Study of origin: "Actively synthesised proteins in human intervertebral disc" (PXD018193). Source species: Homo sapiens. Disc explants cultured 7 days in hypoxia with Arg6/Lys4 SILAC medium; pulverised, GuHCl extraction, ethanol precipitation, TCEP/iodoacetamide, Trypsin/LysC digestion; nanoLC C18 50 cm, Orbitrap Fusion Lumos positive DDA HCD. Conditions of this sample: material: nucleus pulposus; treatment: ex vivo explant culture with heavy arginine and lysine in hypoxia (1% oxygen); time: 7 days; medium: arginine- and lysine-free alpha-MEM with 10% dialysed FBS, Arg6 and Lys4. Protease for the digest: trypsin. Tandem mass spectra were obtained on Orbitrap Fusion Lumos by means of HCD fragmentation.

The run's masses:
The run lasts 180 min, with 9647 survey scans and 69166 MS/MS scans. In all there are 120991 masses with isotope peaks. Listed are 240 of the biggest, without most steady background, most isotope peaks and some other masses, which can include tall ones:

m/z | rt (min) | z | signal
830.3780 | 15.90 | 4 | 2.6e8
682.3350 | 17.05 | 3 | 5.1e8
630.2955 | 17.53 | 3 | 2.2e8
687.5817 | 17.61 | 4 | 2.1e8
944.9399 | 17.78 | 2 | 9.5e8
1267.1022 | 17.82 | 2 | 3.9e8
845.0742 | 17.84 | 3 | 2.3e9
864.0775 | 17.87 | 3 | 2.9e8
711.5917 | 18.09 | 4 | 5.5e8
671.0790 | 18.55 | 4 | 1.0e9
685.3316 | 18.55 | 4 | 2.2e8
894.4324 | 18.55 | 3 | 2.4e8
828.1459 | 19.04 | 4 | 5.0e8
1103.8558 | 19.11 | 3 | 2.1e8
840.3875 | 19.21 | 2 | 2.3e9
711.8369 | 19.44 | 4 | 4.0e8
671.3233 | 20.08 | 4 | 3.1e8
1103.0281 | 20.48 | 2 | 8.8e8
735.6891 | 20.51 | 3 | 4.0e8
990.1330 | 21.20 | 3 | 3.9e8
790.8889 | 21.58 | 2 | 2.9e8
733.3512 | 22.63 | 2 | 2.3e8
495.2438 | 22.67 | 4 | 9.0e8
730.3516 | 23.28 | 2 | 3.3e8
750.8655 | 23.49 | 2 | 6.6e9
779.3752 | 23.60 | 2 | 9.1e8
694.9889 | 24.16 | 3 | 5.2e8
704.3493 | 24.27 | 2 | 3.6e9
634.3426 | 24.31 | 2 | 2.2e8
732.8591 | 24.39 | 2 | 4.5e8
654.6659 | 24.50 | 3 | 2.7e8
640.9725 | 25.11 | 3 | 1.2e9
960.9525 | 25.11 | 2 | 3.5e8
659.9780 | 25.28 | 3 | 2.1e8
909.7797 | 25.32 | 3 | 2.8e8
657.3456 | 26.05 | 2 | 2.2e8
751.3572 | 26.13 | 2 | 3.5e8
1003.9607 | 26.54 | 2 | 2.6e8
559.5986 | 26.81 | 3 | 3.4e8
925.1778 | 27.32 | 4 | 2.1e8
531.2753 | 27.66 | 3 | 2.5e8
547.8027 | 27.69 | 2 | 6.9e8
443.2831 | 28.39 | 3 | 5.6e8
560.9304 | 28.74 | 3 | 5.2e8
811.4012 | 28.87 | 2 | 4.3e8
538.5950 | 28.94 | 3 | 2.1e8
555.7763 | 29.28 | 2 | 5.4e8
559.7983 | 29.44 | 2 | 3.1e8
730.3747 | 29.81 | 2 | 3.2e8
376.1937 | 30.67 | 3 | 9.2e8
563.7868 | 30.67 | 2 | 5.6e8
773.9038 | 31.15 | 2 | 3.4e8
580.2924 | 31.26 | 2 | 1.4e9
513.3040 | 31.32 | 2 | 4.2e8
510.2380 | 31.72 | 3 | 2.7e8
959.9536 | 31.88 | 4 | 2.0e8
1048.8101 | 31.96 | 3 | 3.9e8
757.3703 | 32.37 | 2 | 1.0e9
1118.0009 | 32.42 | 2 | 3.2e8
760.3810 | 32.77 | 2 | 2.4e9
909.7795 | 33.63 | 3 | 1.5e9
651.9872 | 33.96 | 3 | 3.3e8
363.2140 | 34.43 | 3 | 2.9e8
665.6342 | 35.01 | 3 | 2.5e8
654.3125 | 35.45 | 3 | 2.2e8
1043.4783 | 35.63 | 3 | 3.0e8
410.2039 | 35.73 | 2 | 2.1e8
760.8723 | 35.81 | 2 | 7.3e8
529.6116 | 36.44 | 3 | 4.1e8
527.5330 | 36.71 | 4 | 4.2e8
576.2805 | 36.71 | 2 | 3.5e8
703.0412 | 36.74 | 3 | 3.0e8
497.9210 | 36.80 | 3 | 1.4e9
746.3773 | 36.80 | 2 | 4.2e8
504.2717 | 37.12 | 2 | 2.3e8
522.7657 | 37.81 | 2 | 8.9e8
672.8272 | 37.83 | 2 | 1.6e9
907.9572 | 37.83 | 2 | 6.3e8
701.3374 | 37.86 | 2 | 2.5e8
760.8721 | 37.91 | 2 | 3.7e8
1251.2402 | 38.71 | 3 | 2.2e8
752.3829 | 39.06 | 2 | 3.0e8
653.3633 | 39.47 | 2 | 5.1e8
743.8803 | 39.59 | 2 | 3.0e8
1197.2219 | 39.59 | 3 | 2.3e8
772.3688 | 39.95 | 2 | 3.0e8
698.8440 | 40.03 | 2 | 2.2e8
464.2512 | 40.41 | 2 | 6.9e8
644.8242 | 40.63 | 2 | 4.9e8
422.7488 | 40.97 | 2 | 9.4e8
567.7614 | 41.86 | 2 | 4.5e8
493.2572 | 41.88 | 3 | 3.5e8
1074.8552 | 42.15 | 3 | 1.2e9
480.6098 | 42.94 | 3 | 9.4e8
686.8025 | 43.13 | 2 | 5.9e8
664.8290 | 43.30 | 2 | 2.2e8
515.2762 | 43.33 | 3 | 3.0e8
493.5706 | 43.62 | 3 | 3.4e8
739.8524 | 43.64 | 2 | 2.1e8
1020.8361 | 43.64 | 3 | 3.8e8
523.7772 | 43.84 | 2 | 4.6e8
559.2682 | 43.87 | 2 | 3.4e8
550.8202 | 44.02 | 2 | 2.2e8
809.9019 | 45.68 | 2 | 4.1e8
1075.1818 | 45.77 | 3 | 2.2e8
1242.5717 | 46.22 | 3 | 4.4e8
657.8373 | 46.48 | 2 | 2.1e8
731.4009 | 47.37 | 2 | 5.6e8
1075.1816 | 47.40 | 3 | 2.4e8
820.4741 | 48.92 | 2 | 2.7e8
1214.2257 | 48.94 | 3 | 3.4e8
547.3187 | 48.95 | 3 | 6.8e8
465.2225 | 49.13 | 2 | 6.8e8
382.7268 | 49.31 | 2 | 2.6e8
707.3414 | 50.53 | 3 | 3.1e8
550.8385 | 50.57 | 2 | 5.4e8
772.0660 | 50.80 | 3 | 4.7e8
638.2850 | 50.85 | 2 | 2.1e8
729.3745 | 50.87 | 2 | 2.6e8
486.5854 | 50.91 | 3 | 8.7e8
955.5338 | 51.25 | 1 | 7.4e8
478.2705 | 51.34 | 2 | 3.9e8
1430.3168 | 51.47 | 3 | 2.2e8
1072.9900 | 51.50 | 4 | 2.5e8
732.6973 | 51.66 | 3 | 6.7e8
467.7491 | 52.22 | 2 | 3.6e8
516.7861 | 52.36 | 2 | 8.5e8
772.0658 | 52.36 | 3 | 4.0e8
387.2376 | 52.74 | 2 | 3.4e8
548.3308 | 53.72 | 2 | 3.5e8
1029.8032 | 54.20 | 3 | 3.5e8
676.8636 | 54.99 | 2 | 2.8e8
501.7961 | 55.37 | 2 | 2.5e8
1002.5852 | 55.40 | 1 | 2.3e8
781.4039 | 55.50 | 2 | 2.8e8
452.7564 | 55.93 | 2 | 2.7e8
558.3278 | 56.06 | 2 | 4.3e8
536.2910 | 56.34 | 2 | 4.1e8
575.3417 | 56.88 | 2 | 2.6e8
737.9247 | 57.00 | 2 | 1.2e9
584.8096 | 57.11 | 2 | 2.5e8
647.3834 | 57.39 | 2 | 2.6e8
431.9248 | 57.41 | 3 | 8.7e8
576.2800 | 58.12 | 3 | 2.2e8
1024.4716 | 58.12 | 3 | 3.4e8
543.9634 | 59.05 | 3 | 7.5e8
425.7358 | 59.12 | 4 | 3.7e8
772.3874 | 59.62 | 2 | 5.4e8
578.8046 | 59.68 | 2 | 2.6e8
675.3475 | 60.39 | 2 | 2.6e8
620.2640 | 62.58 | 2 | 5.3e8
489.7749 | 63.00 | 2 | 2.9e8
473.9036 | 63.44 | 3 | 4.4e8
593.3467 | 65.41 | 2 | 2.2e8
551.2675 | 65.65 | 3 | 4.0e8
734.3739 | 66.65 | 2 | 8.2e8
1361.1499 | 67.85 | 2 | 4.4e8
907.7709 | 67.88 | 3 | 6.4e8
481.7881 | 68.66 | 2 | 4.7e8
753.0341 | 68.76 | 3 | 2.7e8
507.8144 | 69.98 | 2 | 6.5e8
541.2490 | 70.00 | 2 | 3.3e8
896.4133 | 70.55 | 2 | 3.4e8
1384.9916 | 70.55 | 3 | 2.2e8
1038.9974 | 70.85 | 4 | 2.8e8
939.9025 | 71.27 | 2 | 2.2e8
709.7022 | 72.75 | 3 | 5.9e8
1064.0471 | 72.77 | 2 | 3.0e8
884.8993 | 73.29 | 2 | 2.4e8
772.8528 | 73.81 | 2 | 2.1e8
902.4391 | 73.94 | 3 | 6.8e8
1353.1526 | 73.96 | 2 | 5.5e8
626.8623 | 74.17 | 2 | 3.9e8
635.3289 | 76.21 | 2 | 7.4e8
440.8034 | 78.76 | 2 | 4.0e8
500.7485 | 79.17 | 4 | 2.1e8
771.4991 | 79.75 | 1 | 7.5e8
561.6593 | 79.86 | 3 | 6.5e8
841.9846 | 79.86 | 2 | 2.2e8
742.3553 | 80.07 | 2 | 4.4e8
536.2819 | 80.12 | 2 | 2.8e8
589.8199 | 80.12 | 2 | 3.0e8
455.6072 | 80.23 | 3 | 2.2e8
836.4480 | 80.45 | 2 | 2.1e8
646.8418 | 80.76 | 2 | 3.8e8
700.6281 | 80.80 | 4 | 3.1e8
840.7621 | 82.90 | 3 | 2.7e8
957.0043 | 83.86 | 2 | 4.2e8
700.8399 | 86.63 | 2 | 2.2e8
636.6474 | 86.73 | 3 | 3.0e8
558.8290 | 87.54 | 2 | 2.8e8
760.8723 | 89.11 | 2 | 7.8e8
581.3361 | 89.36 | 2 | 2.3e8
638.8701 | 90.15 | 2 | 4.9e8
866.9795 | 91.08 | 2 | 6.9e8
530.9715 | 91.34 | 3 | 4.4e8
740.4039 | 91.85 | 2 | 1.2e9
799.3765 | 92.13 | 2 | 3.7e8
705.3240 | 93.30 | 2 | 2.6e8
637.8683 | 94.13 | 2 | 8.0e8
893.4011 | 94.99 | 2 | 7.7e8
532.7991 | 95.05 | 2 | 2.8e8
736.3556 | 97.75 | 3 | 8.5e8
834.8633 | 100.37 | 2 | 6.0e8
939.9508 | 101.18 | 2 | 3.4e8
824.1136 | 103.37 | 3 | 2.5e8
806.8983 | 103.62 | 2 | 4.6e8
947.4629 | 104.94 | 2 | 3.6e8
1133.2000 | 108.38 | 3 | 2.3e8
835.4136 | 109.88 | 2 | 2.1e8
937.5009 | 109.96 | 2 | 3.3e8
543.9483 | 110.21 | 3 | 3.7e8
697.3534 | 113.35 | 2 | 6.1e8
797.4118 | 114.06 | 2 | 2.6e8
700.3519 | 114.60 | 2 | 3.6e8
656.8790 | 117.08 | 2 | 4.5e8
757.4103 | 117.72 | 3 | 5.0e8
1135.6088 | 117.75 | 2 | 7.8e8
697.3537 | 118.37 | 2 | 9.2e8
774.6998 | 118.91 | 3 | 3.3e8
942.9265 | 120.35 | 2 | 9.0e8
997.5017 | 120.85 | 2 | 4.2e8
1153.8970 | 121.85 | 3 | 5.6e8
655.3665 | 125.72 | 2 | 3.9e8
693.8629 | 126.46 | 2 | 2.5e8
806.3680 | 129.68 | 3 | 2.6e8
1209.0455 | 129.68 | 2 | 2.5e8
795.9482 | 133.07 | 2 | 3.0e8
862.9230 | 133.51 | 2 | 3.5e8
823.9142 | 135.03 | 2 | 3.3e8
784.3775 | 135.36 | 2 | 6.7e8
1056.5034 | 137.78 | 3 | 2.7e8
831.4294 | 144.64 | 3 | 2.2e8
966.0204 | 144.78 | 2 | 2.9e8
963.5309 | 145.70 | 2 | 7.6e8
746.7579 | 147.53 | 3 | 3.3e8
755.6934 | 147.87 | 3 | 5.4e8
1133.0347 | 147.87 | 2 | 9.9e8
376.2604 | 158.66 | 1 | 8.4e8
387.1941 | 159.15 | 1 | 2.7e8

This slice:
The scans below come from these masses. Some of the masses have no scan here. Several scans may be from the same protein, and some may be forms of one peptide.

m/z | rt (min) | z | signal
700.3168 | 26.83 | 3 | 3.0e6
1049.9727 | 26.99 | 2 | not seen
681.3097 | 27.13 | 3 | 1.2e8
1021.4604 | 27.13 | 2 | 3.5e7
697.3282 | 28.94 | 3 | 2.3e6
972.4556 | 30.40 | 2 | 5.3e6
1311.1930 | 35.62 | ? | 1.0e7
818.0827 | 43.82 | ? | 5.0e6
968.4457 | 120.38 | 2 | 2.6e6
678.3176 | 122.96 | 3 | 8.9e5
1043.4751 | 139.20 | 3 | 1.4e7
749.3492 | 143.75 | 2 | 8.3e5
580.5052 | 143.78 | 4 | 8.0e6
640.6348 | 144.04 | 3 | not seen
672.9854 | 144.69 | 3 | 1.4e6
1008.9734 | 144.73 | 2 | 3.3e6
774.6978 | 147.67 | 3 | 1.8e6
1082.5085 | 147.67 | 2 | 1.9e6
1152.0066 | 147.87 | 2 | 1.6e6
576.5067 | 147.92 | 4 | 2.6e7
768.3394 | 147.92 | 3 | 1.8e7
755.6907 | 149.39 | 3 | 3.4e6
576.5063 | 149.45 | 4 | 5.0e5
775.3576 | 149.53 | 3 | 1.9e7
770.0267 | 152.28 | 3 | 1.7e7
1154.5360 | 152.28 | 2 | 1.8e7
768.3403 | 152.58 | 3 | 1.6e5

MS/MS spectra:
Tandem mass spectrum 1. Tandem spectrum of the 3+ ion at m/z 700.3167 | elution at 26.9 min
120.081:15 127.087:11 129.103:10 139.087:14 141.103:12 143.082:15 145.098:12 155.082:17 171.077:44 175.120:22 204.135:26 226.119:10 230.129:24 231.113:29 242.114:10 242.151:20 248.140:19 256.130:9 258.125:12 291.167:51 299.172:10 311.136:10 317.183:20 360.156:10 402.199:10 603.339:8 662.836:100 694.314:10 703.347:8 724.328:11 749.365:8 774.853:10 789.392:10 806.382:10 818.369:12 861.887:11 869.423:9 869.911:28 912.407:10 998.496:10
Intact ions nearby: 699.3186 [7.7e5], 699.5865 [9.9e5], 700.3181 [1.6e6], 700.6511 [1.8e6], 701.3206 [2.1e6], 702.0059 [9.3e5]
Interpreted peaks: -
First choice: unassigned

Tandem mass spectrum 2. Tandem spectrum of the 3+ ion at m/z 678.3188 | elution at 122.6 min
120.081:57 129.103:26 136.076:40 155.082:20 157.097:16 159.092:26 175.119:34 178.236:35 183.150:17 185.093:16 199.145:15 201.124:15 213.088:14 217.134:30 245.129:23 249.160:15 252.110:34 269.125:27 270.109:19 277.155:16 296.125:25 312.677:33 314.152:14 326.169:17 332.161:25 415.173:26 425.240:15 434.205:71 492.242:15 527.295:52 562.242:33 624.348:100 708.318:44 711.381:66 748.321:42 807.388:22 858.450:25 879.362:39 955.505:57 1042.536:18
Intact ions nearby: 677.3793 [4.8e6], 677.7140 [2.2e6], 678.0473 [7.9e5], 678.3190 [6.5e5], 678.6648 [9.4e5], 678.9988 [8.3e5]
Interpreted peaks:
ion	m/z
y1	175.119
y4	492.242
y6	708.318
y7	807.388
b2	155.082
int(FSP-H2O)	314.152
int(FSP)	332.161
Imm-F	120.081
First choice: PGFFSPM(ox)LGEFVSETESR (toss-up, 50%); P(ox)GFFSPMLGEFVSETESR (long shot, 20%); PGFFSP(ox)MLGEFVSETESR (long shot, 10%)
These differ only in where the modification sits.
Protein: Fibrinogen alpha chain (FGA, P02671), if the peptide is right

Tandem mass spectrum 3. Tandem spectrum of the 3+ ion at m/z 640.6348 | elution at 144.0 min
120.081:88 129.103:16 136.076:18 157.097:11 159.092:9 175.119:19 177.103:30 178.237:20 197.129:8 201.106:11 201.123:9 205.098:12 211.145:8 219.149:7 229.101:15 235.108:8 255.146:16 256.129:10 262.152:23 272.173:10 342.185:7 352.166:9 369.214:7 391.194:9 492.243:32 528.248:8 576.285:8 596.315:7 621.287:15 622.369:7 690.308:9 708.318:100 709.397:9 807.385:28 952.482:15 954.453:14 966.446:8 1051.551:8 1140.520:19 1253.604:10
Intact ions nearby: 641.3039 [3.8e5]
Interpreted peaks:
ion	m/z
y1	175.119
y2	262.152
y3	391.194
y4	492.243
y5	621.287
y6	708.318
y7	807.385
y8	954.453
y10	1140.520
y11	1253.604
b2	205.098
b3	352.166
b9	966.446
y6-H2O	690.308
a2	177.103
int(PM-CO)	201.106
int(PM)	229.101
int(FS)	235.108
int(PML)	342.185
int(PMLGE)	528.248
Imm-F	120.081
First choice: GFFSPMLGEFVSETESR (near certain, 99%)
Protein: Fibrinogen alpha chain (FGA, P02671)

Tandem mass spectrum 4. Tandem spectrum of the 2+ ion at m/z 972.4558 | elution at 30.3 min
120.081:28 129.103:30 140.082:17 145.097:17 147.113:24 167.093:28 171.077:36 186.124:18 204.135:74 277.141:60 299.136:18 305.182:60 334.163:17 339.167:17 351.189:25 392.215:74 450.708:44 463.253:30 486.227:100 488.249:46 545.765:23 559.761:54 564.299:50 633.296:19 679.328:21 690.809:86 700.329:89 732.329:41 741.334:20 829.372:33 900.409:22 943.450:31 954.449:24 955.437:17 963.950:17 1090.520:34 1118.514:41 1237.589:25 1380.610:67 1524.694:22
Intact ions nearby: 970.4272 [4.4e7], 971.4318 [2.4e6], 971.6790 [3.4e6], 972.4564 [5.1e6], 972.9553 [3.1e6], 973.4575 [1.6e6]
Interpreted peaks:
ion	m/z
y1	147.113
y2	204.135
y3	305.182
y4	392.215
y5	463.253
y6	564.299
y7	679.328
b2	351.189
b3	488.249
b5	700.329
b6	829.372
b7	900.409
b8++	486.227
b9	1118.514
b9++	559.761
b10++	633.296
b11	1380.610
b11++	690.809
b12++	741.334
y1-H2O	129.103
y2-H2O	186.124
b2-NH3	334.163
b12-H2O++	732.329
a1	167.093
a9	1090.520
p-NH3++	963.950
Imm-F	120.081
First choice: H(cam)RHPDEAAFFDTASTGK (long shot, 35%); (cam)-HRHPDEAAFFDTASTGK (long shot, 30%)
These differ only in where the modification sits.
Protein: Fibrinogen alpha chain (FGA, P02671), if the peptide is right

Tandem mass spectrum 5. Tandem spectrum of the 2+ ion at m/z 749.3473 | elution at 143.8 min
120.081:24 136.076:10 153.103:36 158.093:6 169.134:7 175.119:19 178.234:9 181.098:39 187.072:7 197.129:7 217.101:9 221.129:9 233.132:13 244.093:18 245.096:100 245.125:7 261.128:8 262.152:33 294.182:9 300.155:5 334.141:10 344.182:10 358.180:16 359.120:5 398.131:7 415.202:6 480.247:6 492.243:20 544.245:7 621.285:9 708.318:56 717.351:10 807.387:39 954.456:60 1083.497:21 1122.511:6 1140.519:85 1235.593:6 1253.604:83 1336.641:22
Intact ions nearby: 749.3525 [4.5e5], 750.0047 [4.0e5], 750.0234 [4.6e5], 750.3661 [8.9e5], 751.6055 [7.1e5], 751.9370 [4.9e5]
Relative to scan 3, the neutral mass is about 422.20 Da lighter. The peaks in common include that scan's y2, y4, y5, y6, y7, y8, y10 and y11. Moved by the same mass: scan 3's b9 to 544.245 (b5 here).
Interpreted peaks:
ion	m/z
y1	175.119
y2	262.152
y4	492.243
y5	621.285
y6	708.318
y7	807.387
y8	954.456
y9	1083.497
y10	1140.519
y11	1253.604
b2	245.096
b3	358.180
b4	415.202
b5	544.245
y1-NH3	158.093
y2-NH3	245.125
y10-H2O	1122.511
y11-H2O	1235.593
y12-CH4SO	1336.641
b2-CH4SO	181.098
b3-CH4SO	294.182
b5-CH4SO	480.247
a2	217.101
p-CH4SO++	717.351
int(GE)	187.072
int(M(ox)L-CO)	233.132
int(M(ox)L)	261.128
int(LGE)	300.155
int(GEF)	334.141
Imm-F	120.081
First choice: PM(ox)LGEFVSETESR (likely, 75%); P(ox)MLGEFVSETESR (long shot, 25%)
These differ only in where the modification sits.
Protein: Fibrinogen alpha chain (FGA, P02671)

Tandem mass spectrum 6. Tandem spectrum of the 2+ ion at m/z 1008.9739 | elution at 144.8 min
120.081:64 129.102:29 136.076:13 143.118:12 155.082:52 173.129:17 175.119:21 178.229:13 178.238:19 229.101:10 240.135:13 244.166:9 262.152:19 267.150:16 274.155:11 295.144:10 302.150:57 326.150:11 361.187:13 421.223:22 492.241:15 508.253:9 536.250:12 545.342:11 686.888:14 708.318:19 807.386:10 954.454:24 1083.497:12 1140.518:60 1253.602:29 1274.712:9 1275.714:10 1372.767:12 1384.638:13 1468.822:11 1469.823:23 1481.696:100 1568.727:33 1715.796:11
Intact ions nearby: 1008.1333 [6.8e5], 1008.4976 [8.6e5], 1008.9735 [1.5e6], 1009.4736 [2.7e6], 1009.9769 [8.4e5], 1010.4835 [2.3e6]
Relative to scan 3, this peptide measures about 97.05 Da heavier. The peaks in common include that scan's y1, y2, y4, y6, y7, y8, y10 and y11. Shifted by that mass: scan 3's b2 to 302.150 (b3 here).
Interpreted peaks:
ion	m/z
y1	175.119
y2	262.152
y4	492.241
y6	708.318
y7	807.386
y8	954.454
y9	1083.497
y10	1140.518
y11	1253.602
y12	1384.638
y13	1481.696
y14	1568.727
y15	1715.796
b2	155.082
b3	302.150
b5	536.250
a3	274.155
a5	508.253
int(PM)	229.101
int(FF-CO)	267.150
int(FF)	295.144
Imm-F	120.081
First choice: PGFFSPMLGEFVSETESR (near certain, 99%)
Protein: Fibrinogen alpha chain (FGA, P02671)

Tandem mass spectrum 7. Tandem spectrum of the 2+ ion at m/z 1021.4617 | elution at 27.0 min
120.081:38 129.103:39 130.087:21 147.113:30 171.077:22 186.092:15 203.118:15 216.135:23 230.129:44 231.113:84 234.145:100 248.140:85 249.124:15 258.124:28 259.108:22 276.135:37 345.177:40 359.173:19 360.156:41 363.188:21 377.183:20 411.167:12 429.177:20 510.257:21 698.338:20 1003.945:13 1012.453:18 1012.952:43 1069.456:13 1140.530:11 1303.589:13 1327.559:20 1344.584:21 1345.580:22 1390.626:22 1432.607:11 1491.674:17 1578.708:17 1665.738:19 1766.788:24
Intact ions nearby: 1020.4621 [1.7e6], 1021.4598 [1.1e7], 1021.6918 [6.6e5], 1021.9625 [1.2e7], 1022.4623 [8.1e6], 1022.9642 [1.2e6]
Interpreted peaks:
ion	m/z
y1	147.113
y2	234.145
y3	363.188
y4	510.257
y6	698.338
y10	1140.530
y11	1303.589
y12	1390.626
y13	1491.674
y14	1578.708
y15	1665.738
y16	1766.788
b2	276.135
b3	377.183
b12	1344.584
y1-H2O	129.103
y1-NH3	130.087
y2-H2O	216.135
y3-H2O	345.177
b2-H2O	258.124
b2-NH3	259.108
b3-H2O	359.173
b3-NH3	360.156
b12-NH3	1327.559
a2	248.140
p-H2O++	1012.453
p-NH3++	1012.952
int(FT-H2O)	231.113
int(FT)	249.124
Imm-F	120.081
b12 M+1	1345.580
First choice: QFTSSTSYNRGDSTFESK (near certain, 99%)
Protein: Fibrinogen alpha chain (FGA, P02671)

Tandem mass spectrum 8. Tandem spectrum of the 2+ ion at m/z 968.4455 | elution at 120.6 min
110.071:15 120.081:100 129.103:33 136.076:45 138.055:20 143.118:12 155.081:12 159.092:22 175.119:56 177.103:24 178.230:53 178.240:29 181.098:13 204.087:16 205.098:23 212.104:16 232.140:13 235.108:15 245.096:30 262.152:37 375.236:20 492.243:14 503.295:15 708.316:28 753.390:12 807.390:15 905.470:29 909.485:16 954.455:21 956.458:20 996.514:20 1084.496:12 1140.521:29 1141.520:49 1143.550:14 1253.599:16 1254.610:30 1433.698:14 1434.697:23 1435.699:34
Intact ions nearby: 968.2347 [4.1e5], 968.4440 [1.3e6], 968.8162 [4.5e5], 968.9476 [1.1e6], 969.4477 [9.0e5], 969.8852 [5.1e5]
Relative to scan 3, this peptide measures about 15.99 Da heavier. Shared peaks include scan 3's y1, y2, y4, y6, y7, y8, y10 and y11.
Interpreted peaks:
ion	m/z
y1	175.119
y2	262.152
y4	492.243
y6	708.316
y7	807.390
y8	954.455
y10	1140.521
y11	1253.599
b2	205.098
y13-CH4SO	1433.698
a2	177.103
Imm-F	120.081
y13-CH4SO M+1	1434.697
y13-CH4SO M+2	1435.699
First choice: GFFSPM(ox)LGEFVSETESR (very likely, 85%); GFFSP(ox)MLGEFVSETESR (long shot, 10%)
These differ only in where the modification sits.
Protein: Fibrinogen alpha chain (FGA, P02671)

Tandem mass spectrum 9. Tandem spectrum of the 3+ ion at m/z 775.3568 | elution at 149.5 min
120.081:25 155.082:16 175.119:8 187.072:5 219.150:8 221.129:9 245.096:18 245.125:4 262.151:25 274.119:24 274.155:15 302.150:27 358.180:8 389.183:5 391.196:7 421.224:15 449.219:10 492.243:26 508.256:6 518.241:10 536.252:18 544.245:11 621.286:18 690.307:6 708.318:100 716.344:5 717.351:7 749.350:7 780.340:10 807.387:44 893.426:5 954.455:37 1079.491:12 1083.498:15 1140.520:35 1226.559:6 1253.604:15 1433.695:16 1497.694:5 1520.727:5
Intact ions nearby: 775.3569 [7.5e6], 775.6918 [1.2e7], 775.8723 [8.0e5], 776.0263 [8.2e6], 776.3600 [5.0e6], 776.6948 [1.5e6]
Compared with scan 8, the neutral mass is about 388.17 Da heavier. Shared peaks include scan 8's y1, y2, y4, y6, y7, y8, y10 and y11.
Interpreted peaks:
ion	m/z
y1	175.119
y2	262.151
y3	391.196
y4	492.243
y5	621.286
y6	708.318
y7	807.387
y8	954.455
y9	1083.498
y10	1140.520
y11	1253.604
y13	1497.694
y13++	749.350
b3	389.183
y2-NH3	245.125
y6-H2O	690.307
y13-CH4SO	1433.695
y13-CH4SO++	717.351
y14-CH4SO	1520.727
b2-H2O	274.119
int(PG)	155.082
int(GE)	187.072
int(PM(ox))	245.096
int(FPG)	302.150
int(PM(ox)L)	358.180
int(FPGF)	449.219
int(PGFFS)	536.252
int(PM(ox)LGE)	544.245
Imm-F	120.081
First choice: (carb)-TFPGFFSPM(ox)LGEFVSETESR (toss-up, 50%); (carb)-TFPGFFSP(ox)MLGEFVSETESR (long shot, 35%)
These differ only in where the modification sits.
Protein: Fibrinogen alpha chain (FGA, P02671)

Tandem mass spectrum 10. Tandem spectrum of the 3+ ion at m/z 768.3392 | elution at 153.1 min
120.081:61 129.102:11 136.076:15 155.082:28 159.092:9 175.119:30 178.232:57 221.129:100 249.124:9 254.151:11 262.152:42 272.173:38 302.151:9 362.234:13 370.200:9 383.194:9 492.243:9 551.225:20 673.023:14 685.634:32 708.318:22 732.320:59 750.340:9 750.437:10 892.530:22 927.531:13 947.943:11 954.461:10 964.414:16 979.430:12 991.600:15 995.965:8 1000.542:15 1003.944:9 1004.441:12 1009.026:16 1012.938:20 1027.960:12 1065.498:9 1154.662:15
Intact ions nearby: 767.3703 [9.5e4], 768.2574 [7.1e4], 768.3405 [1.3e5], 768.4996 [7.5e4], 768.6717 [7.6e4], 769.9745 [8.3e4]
Interpreted peaks:
ion	m/z
y1	175.119
y2	262.152
y4	492.243
y6	708.318
y8	954.461
y17++	979.430
y18+++	685.634
b2	249.124
a2	221.129
int(FPG)	302.151
Imm-F	120.081
First choice: TFPGFFSPMLGEFVSETESR, carrying a calcium ion in place of two protons (+37.947 Da) at an undetermined site (toss-up, 40%)
Protein: Fibrinogen alpha chain (FGA, P02671), if the peptide is right

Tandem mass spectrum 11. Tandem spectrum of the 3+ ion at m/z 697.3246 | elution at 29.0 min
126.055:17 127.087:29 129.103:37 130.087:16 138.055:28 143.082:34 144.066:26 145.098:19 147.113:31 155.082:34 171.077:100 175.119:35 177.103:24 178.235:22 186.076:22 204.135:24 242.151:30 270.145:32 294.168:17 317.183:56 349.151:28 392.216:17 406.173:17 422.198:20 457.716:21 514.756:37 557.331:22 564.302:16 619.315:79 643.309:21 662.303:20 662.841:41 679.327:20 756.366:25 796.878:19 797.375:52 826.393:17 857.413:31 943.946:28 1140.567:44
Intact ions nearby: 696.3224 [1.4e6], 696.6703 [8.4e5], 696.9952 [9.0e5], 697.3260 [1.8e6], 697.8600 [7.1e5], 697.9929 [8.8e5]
Interpreted peaks:
ion	m/z
y1	147.113
y2	204.135
y4	392.216
y6	564.302
y7	679.327
y8	826.393
b2	294.168
b5	643.309
b7++	422.198
b8++	457.716
b11++	662.303
y1-H2O	129.103
y1-NH3	130.087
oxonium HexNAc fragment	138.055
oxonium HexNAc fragment	144.066
oxonium HexNAc-H2O	186.076
Y0++	943.946
First choice: HRHPDEAAFFDTASTGK, carrying O-linked sugar of composition HexNAc1 (+203.079 Da) at an undetermined site (very likely, 90%)
Protein: Fibrinogen alpha chain (FGA, P02671)

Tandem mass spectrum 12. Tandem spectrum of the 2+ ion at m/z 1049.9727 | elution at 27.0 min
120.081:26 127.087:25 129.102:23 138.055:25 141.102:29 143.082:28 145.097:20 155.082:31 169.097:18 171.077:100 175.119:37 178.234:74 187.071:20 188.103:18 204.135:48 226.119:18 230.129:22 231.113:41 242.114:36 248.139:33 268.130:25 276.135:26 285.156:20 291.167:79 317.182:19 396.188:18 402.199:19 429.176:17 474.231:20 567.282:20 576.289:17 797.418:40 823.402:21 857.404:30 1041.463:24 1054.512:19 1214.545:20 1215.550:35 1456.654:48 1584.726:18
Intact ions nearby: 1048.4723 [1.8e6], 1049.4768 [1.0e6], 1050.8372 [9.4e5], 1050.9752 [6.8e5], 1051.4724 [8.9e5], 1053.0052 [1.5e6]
Interpreted peaks: -
First choice: none found

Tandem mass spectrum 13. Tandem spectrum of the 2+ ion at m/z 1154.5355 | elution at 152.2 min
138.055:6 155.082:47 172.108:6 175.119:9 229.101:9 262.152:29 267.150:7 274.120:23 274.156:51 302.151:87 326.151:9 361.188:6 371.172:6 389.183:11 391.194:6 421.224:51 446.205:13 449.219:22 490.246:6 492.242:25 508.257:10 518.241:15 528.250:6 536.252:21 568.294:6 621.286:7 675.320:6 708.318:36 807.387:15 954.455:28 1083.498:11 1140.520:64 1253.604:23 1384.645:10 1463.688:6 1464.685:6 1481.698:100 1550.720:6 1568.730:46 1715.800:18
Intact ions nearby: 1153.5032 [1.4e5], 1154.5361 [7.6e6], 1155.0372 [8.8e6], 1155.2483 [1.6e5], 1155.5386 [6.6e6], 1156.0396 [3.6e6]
Against scan 6, the neutral mass is about 291.12 Da heavier. The peaks in common include scan 6's y8, y9, y10, y11, y12, y13, y14 and y15. Shifted by that mass: that scan's b2 to 446.205 (b4 here).
Interpreted peaks:
ion	m/z
y1	175.119
y2	262.152
y3	391.194
y4	492.242
y5	621.286
y6	708.318
y7	807.387
y8	954.455
y9	1083.498
y10	1140.520
y11	1253.604
y12	1384.645
y13	1481.698
y14	1568.730
y15	1715.800
b3	389.183
b4	446.205
y13-H2O	1463.688
y14-H2O	1550.720
b2-H2O	274.120
b3-H2O	371.172
a3	361.188
int(PG)	155.082
int(PM)	229.101
int(FPG)	302.151
int(FPGF)	449.219
int(PMLGE)	528.250
int(PGFFS)	536.252
int(PMLGEF)	675.320
y13-H2O M+1	1464.685
First choice: (carb)-TFPGFFSPMLGEFVSETESR (very likely, 90%)
Protein: Fibrinogen alpha chain (FGA, P02671)

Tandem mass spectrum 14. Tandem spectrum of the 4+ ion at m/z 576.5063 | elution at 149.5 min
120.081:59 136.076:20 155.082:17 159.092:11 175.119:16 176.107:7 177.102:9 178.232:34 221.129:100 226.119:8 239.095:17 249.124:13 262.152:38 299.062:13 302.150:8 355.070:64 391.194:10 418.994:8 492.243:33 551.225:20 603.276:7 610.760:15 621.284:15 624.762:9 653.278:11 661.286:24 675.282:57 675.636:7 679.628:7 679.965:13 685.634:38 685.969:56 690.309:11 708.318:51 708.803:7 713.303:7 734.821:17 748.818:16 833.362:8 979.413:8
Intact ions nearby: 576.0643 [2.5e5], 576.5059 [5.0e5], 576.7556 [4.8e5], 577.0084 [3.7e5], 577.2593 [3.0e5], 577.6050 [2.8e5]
Interpreted peaks:
ion	m/z
y1	175.119
y2	262.152
y3	391.194
y4	492.243
y5	621.284
y6	708.318
y17++	979.413
b2	249.124
y5-H2O	603.276
y6-H2O	690.309
a2	221.129
int(PG)	155.082
int(FPG)	302.150
Imm-F	120.081
First choice: TFPGFFSPMLGEFVSETESR with a calcium ion in place of two protons (+37.947 Da) (unlocalised) (toss-up, 40%)
Protein: Fibrinogen alpha chain (FGA, P02671), if the peptide is right

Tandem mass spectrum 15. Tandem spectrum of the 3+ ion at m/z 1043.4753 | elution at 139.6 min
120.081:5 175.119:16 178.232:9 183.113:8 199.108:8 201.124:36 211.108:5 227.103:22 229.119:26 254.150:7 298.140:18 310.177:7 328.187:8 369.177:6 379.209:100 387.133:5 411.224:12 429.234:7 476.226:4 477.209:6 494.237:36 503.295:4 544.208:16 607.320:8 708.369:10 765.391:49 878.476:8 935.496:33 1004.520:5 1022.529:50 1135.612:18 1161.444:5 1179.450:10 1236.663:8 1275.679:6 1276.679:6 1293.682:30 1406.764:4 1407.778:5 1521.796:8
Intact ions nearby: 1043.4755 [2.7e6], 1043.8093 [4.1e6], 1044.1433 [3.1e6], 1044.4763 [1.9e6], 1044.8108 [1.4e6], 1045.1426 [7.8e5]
Interpreted peaks:
ion	m/z
y1	175.119
y3	379.209
y4	494.237
y5	607.320
y6	708.369
y7	765.391
y8	878.476
y9	935.496
y10	1022.529
y11	1135.612
y12	1236.663
y13	1293.682
y14	1406.764
y15	1521.796
b2	229.119
b3	328.187
b4	429.234
b11	1179.450
y4-H2O	476.226
y4-NH3	477.209
y10-H2O	1004.520
y13-H2O	1275.679
b2-H2O	211.108
b3-H2O	310.177
b4-H2O	411.224
b11-H2O	1161.444
a2	201.124
int(PE-CO)	199.108
int(PE)	227.103
int(PEA)	298.140
int(C(cam)PE)	387.133
int(PEAMD)	544.208
Imm-F	120.081
y13-H2O M+1	1276.679
y14 M+1	1407.778
First choice: EVVTSEDGSDC(cam)PEAMDLGTLSGIGTLDGFR (near certain, 99%)
Protein: Fibrinogen alpha chain (FGA, P02671)

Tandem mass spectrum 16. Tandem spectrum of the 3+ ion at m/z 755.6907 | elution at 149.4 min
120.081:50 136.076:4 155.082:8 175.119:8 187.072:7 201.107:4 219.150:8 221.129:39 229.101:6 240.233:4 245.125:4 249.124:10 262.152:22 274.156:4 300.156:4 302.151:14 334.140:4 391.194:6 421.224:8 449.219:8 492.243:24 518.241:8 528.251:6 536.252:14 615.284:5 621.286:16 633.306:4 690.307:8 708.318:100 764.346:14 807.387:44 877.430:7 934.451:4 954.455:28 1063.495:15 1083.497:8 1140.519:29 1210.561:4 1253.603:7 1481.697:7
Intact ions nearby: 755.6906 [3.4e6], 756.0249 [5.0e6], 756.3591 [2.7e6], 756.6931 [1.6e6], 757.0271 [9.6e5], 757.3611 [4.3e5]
Compared with scan 13, this peptide measures about 43.01 Da lighter. Recurring here: scan 13's y5, y6, y7, y8, y9, y10, y11 and y13.
Interpreted peaks:
ion	m/z
y1	175.119
y2	262.152
y3	391.194
y4	492.243
y5	621.286
y6	708.318
y7	807.387
y8	954.455
y9	1083.497
y10	1140.519
y11	1253.603
y13	1481.697
b2	249.124
y2-NH3	245.125
y6-H2O	690.307
a2	221.129
int(PG)	155.082
int(GE)	187.072
int(PM-CO)	201.107
int(PM)	229.101
int(LGE)	300.156
int(FPG)	302.151
int(GEF)	334.140
int(FPGF)	449.219
int(PMLGE)	528.251
int(PGFFS)	536.252
int(PGFFSP)	633.306
Imm-F	120.081
First choice: TFPGFFSPMLGEFVSETESR (near certain, 99%)
Protein: Fibrinogen alpha chain (FGA, P02671)

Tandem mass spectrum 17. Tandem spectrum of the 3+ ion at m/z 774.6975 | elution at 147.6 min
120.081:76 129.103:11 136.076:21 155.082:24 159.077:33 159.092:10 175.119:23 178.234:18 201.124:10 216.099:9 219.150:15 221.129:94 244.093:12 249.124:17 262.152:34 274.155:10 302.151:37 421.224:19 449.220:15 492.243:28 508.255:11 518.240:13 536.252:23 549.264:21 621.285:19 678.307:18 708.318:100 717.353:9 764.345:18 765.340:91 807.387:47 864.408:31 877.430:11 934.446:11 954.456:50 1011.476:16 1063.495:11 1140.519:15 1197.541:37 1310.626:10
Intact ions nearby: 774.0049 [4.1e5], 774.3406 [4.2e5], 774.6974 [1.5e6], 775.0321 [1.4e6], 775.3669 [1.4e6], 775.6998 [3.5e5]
Relative to scan 16, the neutral mass is about 57.02 Da heavier. The peaks in common include scan 16's b2, y1, y2, y4, y5, y6, y7 and y8. Shifted by that mass: scan 16's y9 to 1140.519, y10 to 1197.541, y11 to 1310.626.
Interpreted peaks:
ion	m/z
y1	175.119
y2	262.152
y4	492.243
y5	621.285
y6	708.318
y7	807.387
y8	954.456
y9	1140.519
y10	1197.541
y11	1310.626
b2	249.124
a2	221.129
int(PG)	155.082
int(GE(cam)-CO)	216.099
int(GE(cam))	244.093
int(FPG)	302.151
int(FPGF)	449.220
int(PGFFS)	536.252
Imm-F	120.081
First choice: TFPGFFSPMLGE(cam)FVSETESR (toss-up, 55%); TFPGFFSPMLGEFVSETE(cam)SR (long shot, 10%); TFPGFFSPMLGEFVSE(cam)TESR (long shot, 10%)
These differ only in where the modification sits.
Protein: Fibrinogen alpha chain (FGA, P02671), if the peptide is right

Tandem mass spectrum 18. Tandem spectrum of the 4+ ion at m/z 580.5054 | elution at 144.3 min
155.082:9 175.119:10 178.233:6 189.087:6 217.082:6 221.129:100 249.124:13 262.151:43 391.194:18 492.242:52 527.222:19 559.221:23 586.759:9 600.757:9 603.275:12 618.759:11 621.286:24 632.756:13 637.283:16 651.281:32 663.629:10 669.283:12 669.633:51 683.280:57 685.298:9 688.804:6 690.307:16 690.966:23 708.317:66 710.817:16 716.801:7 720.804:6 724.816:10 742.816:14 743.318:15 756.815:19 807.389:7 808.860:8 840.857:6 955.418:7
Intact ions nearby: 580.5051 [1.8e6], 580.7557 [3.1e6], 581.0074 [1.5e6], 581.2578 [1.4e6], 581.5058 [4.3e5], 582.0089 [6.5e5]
Interpreted peaks:
ion	m/z
y1	175.119
y2	262.151
y3	391.194
y4	492.242
y5	621.286
y6	708.317
y7	807.389
b2	249.124
y5-H2O	603.275
y6-H2O	690.307
a2	221.129
int(SE-CO)	189.087
int(SE)	217.082
First choice: TFP(ox)GFFSPMLGEFVSETESR, carrying a calcium ion in place of two protons (+37.947 Da) at an undetermined site (long shot, 30%); TFPGFFSPM(ox)LGEFVSETESR plus a calcium ion in place of two protons (+37.947 Da), site not determined (long shot, 5%)
These differ only in where the modification sits.
Protein: Fibrinogen alpha chain (FGA, P02671), if the peptide is right

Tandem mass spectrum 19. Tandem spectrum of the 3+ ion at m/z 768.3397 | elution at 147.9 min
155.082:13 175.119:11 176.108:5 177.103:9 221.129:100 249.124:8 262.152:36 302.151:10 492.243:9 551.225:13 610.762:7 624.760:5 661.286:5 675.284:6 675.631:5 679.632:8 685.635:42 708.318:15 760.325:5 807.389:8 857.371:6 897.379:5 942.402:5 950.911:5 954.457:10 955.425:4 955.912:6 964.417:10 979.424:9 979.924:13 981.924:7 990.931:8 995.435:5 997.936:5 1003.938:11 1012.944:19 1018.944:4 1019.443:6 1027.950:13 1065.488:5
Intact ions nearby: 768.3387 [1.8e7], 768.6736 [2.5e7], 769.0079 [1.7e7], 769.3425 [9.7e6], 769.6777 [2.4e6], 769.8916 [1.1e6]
Relative to scan 16, the neutral mass is about 37.95 Da heavier. The peaks in common include scan 16's b2, y1, y2, y4, y6, y7 and y8.
Interpreted peaks:
ion	m/z
y1	175.119
y2	262.152
y4	492.243
y6	708.318
y7	807.389
y8	954.457
y13++	760.325
y16++	950.911
y17++	979.424
y18++	1027.950
y18+++	685.635
b2	249.124
y16-NH3++	942.402
y18-H2O++	1018.944
y18-NH3++	1019.443
a2	221.129
int(PG)	155.082
int(FPG)	302.151
y17++ M+1	979.924
First choice: TFPGFFSPMLGEFVSETESR with a calcium ion in place of two protons (+37.947 Da) (unlocalised) (very likely, 90%)
Protein: Fibrinogen alpha chain (FGA, P02671)

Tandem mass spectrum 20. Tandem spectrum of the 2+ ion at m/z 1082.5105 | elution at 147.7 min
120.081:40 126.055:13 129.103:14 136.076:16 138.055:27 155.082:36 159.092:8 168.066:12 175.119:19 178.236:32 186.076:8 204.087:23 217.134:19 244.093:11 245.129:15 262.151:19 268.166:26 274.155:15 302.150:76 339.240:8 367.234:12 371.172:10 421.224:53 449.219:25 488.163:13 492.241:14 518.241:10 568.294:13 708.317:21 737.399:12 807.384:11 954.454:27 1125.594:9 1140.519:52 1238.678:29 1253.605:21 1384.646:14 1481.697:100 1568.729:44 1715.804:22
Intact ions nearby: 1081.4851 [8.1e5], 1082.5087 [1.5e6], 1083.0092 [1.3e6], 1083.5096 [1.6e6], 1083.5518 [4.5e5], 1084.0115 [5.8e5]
Against scan 16, the neutral mass is about 101.04 Da lighter. Shared peaks include scan 16's y2, y4, y6, y7, y8, y10, y11 and y13.
Interpreted peaks:
ion	m/z
y1	175.119
y2	262.151
y4	492.241
y6	708.317
y7	807.384
y8	954.454
y10	1140.519
y11	1253.605
y12	1384.646
y13	1481.697
y14	1568.729
y15	1715.804
b2	245.129
b3	302.150
b4	449.219
a2	217.134
a3	274.155
a4	421.224
int(PG)	155.082
Imm-F	120.081
First choice: FPGFFSPMLGEFVSETESR (near certain, 99%)
Protein: Fibrinogen alpha chain (FGA, P02671)

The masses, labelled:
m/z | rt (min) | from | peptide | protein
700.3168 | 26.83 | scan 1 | not assigned | -
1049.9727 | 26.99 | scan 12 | not assigned | -
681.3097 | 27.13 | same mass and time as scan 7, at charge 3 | QFTSSTSYNRGDSTFESK | FGA
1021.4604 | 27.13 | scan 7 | QFTSSTSYNRGDSTFESK | FGA
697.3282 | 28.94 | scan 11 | HRHPDEAAFFDTASTGK and O-linked sugar of composition HexNAc1 (+203.079 Da), position not fixed by the fragments | FGA
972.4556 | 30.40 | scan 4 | H(cam)RHPDEAAFFDTASTGK (only a guess) | FGA, if the peptide is right
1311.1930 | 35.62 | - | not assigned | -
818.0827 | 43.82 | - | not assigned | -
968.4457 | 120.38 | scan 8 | GFFSPM(ox)LGEFVSETESR (site uncertain) | FGA
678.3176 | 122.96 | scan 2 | PGFFSPM(ox)LGEFVSETESR (only a guess) | FGA, if the peptide is right
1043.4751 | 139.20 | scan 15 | EVVTSEDGSDC(cam)PEAMDLGTLSGIGTLDGFR | FGA
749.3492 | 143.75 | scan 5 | PM(ox)LGEFVSETESR (site uncertain) | FGA
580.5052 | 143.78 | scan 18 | TFP(ox)GFFSPMLGEFVSETESR and a calcium ion in place of two protons (+37.947 Da), position not fixed by the fragments (only a guess) | FGA, if the peptide is right
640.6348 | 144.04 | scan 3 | GFFSPMLGEFVSETESR | FGA
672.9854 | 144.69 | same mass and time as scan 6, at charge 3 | PGFFSPMLGEFVSETESR | FGA
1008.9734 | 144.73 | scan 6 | PGFFSPMLGEFVSETESR | FGA
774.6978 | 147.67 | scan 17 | TFPGFFSPMLGE(cam)FVSETESR (uncertain) | FGA, if the peptide is right
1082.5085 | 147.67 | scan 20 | FPGFFSPMLGEFVSETESR | FGA
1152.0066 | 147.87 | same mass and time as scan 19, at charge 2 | TFPGFFSPMLGEFVSETESR and a calcium ion in place of two protons (+37.947 Da), position not fixed by the fragments | FGA
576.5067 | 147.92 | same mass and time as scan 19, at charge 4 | TFPGFFSPMLGEFVSETESR with a calcium ion in place of two protons (+37.947 Da) (unlocalised) | FGA
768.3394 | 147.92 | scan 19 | TFPGFFSPMLGEFVSETESR + a calcium ion in place of two protons (+37.947 Da) (site open) | FGA
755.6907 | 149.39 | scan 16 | TFPGFFSPMLGEFVSETESR | FGA
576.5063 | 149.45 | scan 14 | TFPGFFSPMLGEFVSETESR, carrying a calcium ion in place of two protons (+37.947 Da) at an undetermined site (only a guess) | FGA, if the peptide is right
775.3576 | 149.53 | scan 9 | (carb)-TFPGFFSPM(ox)LGEFVSETESR (site uncertain) | FGA
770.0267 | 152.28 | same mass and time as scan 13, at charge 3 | (carb)-TFPGFFSPMLGEFVSETESR | FGA
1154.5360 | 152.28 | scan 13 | (carb)-TFPGFFSPMLGEFVSETESR | FGA
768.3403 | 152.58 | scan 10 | TFPGFFSPMLGEFVSETESR + a calcium ion in place of two protons (+37.947 Da) (site open) (only a guess) | FGA, if the peptide is right

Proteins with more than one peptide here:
- Scans 3, 5, 6, 7, 8, 9, 11, 13, 15, 16, 19 and 20: 8 peptides of Fibrinogen alpha chain (FGA, P02671). These scans cover residues 481-547 and 582-599 of its 866 residues. Scans 2, 4, 10, 14, 17 and 18 may belong here too.